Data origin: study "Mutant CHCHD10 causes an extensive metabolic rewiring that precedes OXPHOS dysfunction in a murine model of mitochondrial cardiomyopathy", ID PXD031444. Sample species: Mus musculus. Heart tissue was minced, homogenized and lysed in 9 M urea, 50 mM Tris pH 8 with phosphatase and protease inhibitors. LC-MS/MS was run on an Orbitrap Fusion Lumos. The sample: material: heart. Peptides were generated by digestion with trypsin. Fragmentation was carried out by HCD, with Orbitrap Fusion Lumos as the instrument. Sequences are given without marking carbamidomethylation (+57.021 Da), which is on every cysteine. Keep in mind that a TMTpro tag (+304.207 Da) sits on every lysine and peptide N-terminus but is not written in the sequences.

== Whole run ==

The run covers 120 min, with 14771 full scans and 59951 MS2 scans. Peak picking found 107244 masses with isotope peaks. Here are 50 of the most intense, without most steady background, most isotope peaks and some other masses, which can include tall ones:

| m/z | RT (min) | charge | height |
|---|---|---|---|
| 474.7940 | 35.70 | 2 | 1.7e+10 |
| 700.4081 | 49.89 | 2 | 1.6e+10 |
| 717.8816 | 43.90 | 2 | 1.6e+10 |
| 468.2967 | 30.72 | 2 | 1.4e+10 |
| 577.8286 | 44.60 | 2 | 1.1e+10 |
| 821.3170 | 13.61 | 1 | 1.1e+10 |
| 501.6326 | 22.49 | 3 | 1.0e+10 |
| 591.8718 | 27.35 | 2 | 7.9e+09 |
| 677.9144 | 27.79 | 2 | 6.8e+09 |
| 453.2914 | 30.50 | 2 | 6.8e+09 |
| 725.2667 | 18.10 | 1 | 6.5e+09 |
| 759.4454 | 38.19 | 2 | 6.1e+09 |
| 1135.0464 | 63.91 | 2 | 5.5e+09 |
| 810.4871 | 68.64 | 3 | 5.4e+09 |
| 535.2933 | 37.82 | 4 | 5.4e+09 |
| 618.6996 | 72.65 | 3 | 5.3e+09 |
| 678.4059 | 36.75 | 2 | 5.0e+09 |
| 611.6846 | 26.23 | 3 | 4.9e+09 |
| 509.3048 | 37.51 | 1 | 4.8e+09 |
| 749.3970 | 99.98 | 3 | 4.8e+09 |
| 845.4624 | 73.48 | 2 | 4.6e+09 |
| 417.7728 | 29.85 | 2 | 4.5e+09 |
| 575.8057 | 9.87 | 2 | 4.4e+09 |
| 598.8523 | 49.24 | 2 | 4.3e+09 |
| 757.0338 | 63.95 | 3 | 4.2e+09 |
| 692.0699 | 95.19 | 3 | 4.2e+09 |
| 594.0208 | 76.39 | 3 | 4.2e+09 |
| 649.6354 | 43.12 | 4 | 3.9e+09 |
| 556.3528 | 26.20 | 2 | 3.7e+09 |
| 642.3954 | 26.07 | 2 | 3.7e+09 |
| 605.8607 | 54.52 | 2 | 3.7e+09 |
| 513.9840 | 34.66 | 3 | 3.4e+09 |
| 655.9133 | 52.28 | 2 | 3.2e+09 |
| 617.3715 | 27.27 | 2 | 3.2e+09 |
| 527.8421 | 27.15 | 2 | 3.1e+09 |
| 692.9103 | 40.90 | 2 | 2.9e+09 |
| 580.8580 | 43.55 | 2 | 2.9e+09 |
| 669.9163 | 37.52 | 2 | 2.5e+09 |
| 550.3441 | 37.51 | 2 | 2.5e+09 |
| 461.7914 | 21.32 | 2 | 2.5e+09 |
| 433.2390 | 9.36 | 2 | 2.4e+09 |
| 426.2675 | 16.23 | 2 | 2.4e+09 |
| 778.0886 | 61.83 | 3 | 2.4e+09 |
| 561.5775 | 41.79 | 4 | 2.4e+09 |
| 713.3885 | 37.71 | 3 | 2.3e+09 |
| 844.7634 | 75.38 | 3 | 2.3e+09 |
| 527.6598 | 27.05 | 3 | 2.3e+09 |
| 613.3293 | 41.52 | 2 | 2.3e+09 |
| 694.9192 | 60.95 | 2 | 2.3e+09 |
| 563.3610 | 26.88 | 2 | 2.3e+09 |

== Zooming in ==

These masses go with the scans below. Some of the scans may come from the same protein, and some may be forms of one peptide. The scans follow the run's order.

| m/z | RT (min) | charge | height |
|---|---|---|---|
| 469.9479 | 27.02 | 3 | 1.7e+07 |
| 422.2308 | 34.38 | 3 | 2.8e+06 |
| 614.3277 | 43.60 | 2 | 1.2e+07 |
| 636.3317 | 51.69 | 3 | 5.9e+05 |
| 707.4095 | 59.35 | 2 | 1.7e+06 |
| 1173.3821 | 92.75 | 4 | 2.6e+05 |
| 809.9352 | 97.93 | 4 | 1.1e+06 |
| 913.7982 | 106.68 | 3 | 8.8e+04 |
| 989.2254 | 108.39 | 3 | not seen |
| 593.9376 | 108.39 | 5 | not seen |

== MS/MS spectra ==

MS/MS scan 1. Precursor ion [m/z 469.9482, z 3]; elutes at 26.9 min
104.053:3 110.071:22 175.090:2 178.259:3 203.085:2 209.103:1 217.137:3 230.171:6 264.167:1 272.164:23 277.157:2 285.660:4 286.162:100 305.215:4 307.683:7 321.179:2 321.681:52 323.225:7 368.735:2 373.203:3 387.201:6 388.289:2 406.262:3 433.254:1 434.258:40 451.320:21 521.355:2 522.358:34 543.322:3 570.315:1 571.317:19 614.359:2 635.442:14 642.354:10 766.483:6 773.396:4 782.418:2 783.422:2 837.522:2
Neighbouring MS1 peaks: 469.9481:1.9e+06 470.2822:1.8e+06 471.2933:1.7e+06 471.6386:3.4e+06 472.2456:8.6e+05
Sequence: EHAMLAK
Conf.: almost certain
Alternative assignments: none
Explained peaks:
- y1, 451.320
- y2, 522.358
- y3, 635.442
- y4, 766.483
- y5, 837.522
- b1, 434.258
- b2, 571.317
- b2++, 286.162
- b3, 642.354
- b3++, 321.681
- b4, 773.396
- b4++, 387.201
- b2-H2O++, 277.157
- a1, 406.262
- a2, 543.322
- a3, 614.359
- int(AM-CO), 175.090
- int(AM), 203.085
- int(HA), 209.103
- Imm-M, 104.053
- Imm-H, 110.071
- intact tag, 305.215

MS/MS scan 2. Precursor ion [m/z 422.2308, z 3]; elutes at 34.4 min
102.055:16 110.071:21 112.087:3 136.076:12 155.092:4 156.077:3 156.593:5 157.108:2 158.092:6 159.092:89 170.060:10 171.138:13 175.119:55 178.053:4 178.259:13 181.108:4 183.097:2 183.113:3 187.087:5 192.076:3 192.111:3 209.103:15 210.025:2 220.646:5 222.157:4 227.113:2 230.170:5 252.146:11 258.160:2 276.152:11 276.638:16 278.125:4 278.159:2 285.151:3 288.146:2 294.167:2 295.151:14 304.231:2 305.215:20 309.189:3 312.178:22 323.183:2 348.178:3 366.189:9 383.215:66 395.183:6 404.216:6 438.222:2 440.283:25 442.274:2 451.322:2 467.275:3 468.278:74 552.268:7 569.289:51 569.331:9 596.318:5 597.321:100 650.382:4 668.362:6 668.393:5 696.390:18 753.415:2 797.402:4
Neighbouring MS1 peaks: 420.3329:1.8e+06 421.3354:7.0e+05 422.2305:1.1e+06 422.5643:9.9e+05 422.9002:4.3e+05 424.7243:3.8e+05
Sequence: YEVWAHR
Conf.: almost certain
Alternative assignments: none
Explained peaks:
- y1, 175.119
- y2, 312.178
- y2++, 156.593
- y3, 383.215
- y3++, 192.111
- y4, 569.289
- y4++, 285.151
- y5, 668.362
- y6, 797.402
- b1, 468.278
- b2, 597.321
- b3, 696.390
- y1-H2O, 157.108
- y1-NH3, 158.092
- y2-H2O, 294.167
- y2-NH3, 295.151
- y3-NH3, 366.189
- y4-NH3, 552.268
- y4-NH3++, 276.638
- a1, 440.283
- a2, 569.331
- a3, 668.393
- int(AH-CO), 181.108
- int(AH), 209.103
- int(WAH), 395.183
- Imm-E, 102.055
- Imm-H, 110.071
- Imm-R-NH3, 112.087
- Imm-Y, 136.076
- Imm-W, 159.092
- intact tag, 305.215

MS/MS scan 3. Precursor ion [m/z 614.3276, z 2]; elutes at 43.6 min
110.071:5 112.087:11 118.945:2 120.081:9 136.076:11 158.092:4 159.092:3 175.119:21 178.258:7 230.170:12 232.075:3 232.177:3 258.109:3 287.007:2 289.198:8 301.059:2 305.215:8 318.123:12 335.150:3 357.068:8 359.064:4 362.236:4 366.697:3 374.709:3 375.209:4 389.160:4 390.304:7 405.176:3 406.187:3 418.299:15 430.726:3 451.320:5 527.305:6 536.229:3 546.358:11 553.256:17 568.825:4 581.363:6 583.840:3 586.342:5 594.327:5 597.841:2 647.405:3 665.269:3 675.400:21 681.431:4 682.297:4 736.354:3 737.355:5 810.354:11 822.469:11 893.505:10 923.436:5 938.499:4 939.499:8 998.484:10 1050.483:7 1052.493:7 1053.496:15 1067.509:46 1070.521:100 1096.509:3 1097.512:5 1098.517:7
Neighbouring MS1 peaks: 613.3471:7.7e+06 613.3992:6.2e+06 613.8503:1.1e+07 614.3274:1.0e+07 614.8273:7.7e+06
Sequence: LQEFACR
Conf.: almost certain
Alternative assignments: none
Explained peaks:
- y1, 175.119
- y2, 335.150
- y3, 406.187
- y4, 553.256
- y5, 682.297
- y6, 810.354
- b1, 418.299
- b2, 546.358
- b3, 675.400
- b4, 822.469
- b5, 893.505
- y1-NH3, 158.092
- y2-NH3, 318.123
- y3-NH3, 389.160
- y4-NH3, 536.229
- y5-NH3, 665.269
- a1, 390.304
- a3, 647.405
- int(QEF), 405.176
- Imm-R-NH3, 112.087
- Imm-F, 120.081
- intact tag, 305.215

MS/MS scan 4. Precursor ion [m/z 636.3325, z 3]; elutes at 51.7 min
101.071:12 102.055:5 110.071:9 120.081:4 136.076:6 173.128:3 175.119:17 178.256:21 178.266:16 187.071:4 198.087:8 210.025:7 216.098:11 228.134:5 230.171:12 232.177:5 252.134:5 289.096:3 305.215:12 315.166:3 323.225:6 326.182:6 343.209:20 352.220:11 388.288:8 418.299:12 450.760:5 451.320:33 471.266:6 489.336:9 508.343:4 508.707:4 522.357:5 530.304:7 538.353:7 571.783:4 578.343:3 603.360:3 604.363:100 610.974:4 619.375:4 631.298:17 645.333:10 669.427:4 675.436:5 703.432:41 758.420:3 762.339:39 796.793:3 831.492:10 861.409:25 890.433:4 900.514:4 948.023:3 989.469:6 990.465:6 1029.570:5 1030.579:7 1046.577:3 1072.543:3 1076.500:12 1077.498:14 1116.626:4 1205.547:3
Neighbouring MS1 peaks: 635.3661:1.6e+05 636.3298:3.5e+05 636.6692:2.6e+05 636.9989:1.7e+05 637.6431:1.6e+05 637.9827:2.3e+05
Sequence: LADVQSQVMCQPAR
Conf.: almost certain
Alternative assignments: none
Explained peaks:
- y1, 175.119
- y3, 343.209
- y4, 471.266
- y5, 631.298
- y6, 762.339
- y7, 861.409
- y8, 989.469
- y9, 1076.500
- b1, 418.299
- b2, 489.336
- b3, 604.363
- b4, 703.432
- b5, 831.492
- b7, 1046.577
- y3-NH3, 326.182
- b6-H2O, 900.514
- a4, 675.436
- int(AD), 187.071
- int(QS-H2O), 198.087
- int(QS), 216.098
- int(VQ), 228.134
- int(CQ), 289.096
- int(VQS), 315.166
- Imm-Q, 101.071
- intact tag, 305.215
- y8 M+1, 990.465
- y9 M+1, 1077.498

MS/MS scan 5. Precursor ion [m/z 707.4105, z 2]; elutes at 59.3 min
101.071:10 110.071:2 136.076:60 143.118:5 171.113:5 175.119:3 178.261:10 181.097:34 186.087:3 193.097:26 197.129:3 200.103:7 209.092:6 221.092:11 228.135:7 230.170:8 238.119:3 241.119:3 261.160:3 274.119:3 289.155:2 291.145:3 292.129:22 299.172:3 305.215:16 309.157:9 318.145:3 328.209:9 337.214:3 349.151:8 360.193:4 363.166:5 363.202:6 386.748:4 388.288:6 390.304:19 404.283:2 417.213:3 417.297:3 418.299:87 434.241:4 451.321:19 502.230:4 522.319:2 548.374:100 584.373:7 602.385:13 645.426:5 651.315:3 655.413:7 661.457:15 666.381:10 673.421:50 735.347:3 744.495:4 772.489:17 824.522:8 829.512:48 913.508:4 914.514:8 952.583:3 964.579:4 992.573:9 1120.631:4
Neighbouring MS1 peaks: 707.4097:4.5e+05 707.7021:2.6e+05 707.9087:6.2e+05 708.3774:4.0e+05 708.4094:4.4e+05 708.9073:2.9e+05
Sequence: no peptide assigned

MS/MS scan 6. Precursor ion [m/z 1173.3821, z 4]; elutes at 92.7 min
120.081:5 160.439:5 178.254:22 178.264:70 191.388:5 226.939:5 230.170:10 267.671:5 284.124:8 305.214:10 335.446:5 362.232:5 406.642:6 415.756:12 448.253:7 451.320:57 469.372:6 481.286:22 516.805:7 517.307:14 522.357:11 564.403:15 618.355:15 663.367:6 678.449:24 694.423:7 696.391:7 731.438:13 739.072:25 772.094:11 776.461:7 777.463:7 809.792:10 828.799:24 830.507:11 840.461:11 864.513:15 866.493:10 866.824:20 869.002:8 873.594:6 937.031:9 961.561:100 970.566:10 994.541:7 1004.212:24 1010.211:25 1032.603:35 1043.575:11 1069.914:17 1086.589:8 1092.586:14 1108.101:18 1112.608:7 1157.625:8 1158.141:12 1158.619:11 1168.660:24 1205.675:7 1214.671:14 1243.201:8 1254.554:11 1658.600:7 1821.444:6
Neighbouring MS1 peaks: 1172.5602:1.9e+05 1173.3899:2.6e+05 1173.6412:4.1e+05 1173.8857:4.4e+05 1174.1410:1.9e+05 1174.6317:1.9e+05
Sequence: GQQLVMMPNKHN[+0.9840]VEVLGILSDDVETDSVAPGENLK
Conf.: about even
Alternative assignments: GQQLVMMPNKHNVEVLGILSDDVETDSVAPGENLK picked at isotope +1 - less likely; GQQLVMMPN[+0.9840]KHNVEVLGILSDDVETDSVAPGENLK - less likely
Explained peaks (best match):
- y1, 451.320
- y2, 564.403
- y3, 678.449
- y5, 864.513
- y6++, 481.286
- y7, 1032.603
- y7++, 516.805
- b1, 362.232
- b3, 618.355
- b4, 731.438
- b5, 830.507
- b7, 1092.586
- b11++, 937.031
- b12++, 994.541
- b12+++, 663.367
- b13+++, 696.391
- b15++, 1158.141
- b16++, 1214.671
- b18+++, 866.824
- b22+++, 1010.211
- b16-H2O++, 1205.675
- b28-NH3++, 1821.444
- int(PGE), 284.124
- intact tag, 305.214

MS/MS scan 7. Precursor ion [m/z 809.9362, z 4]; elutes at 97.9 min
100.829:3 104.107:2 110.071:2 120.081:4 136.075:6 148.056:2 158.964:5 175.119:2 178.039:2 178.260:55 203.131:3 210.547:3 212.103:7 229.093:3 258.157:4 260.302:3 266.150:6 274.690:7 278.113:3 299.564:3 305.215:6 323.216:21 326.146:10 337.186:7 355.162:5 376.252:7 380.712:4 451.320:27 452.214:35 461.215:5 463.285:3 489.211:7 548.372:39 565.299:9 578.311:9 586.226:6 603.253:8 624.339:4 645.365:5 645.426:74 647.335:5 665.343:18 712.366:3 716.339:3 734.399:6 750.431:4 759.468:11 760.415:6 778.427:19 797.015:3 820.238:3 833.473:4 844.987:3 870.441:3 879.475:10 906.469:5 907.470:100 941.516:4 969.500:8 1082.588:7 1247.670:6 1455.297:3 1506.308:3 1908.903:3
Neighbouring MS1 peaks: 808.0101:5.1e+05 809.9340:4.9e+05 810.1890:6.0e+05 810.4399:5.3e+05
Sequence: ASDSLEPPAADLFTGVLPNNYNPPK picked at isotope +1
Conf.: highly likely
Alternative assignments: none
Explained peaks:
- y1, 451.320
- y2, 548.372
- y2++, 274.690
- y3, 645.426
- y3++, 323.216
- y4, 759.468
- y8, 1247.670
- y8++, 624.339
- b1, 376.252
- b2, 463.285
- b3, 578.311
- b4, 665.343
- b5, 778.427
- b6, 907.470
- b4-H2O, 647.335
- b5-H2O, 760.415
- a5, 750.431
- a6, 879.475
- int(PN), 212.103
- int(NN), 229.093
- int(PPA), 266.150
- int(NY), 278.113
- int(PNN), 326.146
- int(PPAA), 337.186
- int(PAAD), 355.162
- int(PPAAD), 452.214
- int(PNNY), 489.211
- int(PPAADL), 565.299
- int(PNNYN), 603.253
- Imm-F, 120.081
- Imm-Y, 136.075
- intact tag, 305.215

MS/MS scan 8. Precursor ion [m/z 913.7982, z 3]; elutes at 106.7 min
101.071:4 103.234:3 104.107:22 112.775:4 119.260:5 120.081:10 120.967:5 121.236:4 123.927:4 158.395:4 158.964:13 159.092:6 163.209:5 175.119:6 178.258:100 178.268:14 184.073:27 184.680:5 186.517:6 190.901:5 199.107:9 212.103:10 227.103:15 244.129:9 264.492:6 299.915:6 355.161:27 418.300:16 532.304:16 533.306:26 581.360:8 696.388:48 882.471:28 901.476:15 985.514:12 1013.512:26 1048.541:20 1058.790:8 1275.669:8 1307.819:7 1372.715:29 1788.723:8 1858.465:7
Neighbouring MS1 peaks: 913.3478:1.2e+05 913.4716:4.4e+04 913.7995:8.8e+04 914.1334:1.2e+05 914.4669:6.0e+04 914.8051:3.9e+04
Sequence: IYDWMPEQPNIFQVEQLER
Conf.: almost certain
Alternative assignments: none
Explained peaks:
- y1, 175.119
- y7, 901.476
- y8, 1048.541
- y10, 1275.669
- y11, 1372.715
- b1, 418.300
- b2, 581.360
- b3, 696.388
- b4, 882.471
- b5, 1013.512
- a5, 985.514
- int(PEQ), 355.161
- Imm-Q, 101.071
- Imm-F, 120.081
- Imm-W, 159.092

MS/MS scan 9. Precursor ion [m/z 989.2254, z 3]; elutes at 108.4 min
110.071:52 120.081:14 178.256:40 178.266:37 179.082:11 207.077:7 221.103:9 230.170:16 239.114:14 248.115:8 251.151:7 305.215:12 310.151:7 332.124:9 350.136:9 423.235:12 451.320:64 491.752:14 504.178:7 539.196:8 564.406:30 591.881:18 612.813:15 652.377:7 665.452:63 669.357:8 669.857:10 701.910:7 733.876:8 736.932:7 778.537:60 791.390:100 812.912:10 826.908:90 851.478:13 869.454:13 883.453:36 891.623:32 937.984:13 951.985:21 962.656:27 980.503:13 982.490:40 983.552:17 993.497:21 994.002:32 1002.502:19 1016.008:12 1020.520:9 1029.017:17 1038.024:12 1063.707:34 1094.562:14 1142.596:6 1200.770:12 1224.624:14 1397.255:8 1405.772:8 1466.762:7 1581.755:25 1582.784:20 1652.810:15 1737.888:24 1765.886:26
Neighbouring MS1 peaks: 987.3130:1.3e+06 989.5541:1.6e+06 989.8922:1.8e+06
Sequence: RYNEDLELEDAIHTAILTLK
Conf.: almost certain
Alternative assignments: none
Explained peaks:
- y1, 451.320
- y2, 564.406
- y3, 665.452
- y4, 778.537
- y5, 891.623
- y6, 962.656
- y7, 1063.707
- y8, 1200.770
- b5, 982.490
- b5++, 491.752
- b7, 1224.624
- b7++, 612.813
- b8++, 669.357
- b9, 1466.762
- b9++, 733.876
- b10, 1581.755
- b10++, 791.390
- b11, 1652.810
- b11++, 826.908
- b12, 1765.886
- b12++, 883.453
- b13++, 951.985
- b14++, 1002.502
- b15++, 1038.024
- b16++, 1094.562
- y8-H2O++, 591.881
- b14-H2O++, 993.497
- b14-NH3++, 994.002
- b15-H2O++, 1029.017
- b17-NH3++, 1142.596
- precursor-NH3+++, 983.552
- int(HT-H2O), 221.103
- int(HT), 239.114
- int(IH), 251.151
- int(HTA), 310.151
- int(AIHT), 423.235
- Imm-H, 110.071
- intact tag, 305.215
- b8++ M+1, 669.857

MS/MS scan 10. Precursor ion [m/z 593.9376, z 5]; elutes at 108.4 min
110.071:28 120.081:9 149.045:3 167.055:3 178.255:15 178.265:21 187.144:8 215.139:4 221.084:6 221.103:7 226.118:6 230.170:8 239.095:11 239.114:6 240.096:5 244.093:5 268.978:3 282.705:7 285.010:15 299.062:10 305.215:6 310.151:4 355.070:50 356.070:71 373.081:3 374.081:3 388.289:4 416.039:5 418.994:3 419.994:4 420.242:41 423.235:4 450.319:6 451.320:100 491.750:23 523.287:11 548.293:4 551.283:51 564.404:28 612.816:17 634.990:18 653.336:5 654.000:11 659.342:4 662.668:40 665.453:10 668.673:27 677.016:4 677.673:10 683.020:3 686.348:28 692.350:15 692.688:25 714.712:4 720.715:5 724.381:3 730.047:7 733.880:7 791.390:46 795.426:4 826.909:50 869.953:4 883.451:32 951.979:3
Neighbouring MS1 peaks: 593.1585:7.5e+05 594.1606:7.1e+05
The same neutral mass as scan 9, in a different charge state and at about the same time. Recurring here: that scan's b9++, b10++, b11++, b12++, b13++, y1, y2 and y3.
Sequence: RYNEDLELEDAIHTAILTLK
Conf.: almost certain
Alternative assignments: none
Explained peaks:
- y1, 451.320
- y2, 564.404
- y2++, 282.705
- y3, 665.453
- b5++, 491.750
- b6++, 548.293
- b7++, 612.816
- b9++, 733.880
- b10++, 791.390
- b11++, 826.909
- b12++, 883.451
- b13++, 951.979
- b13+++, 634.990
- b14+++, 668.673
- b15+++, 692.350
- b16+++, 730.047
- int(LT-CO), 187.144
- int(LT), 215.139
- int(HT-H2O), 221.103
- int(HT), 239.114
- int(NE), 244.093
- int(HTA), 310.151
- int(AIHT), 423.235
- Imm-H, 110.071
- intact tag, 305.215
- b15+++ M+1, 692.688

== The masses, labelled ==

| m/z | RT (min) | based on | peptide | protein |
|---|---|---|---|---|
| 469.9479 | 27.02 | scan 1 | EHAMLAK | Gspt1 (or a close relative) |
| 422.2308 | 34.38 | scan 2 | YEVWAHR | Man2c1 |
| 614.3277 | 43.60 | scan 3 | LQEFACR | Man2c1 |
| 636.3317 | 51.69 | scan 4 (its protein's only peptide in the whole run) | LADVQSQVMCQPAR | Fv1 (rests on one peptide) |
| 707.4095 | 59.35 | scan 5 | not assigned | - |
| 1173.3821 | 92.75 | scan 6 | GQQLVMMPNKHN[+0.9840]VEVLGILSDDVETDSVAPGENLK (modification uncertain) | Gspt1 |
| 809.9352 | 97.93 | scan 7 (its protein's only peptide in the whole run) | ASDSLEPPAADLFTGVLPNNYNPPK picked at isotope +1 | Man2b1 (rests on one peptide) |
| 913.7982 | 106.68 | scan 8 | IYDWMPEQPNIFQVEQLER | Gpcpd1 |
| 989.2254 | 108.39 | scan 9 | RYNEDLELEDAIHTAILTLK | Psma2 |
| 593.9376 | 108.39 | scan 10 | RYNEDLELEDAIHTAILTLK | Psma2 |

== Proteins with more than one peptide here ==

- Scans 1 and 6: 2 peptides of Eukaryotic peptide chain release factor GTP-binding subunit ERF3A (Gspt1, Q8R050). These scans cover residues 339-345 and 466-500 of its 636 residues. 1 of the peptides could also come from a close relative.
- Scans 2 and 3: 2 peptides of Alpha-mannosidase 2C1 (Man2c1, Q91W89). These scans cover residues 316-322 and 847-853 of its 1039 residues.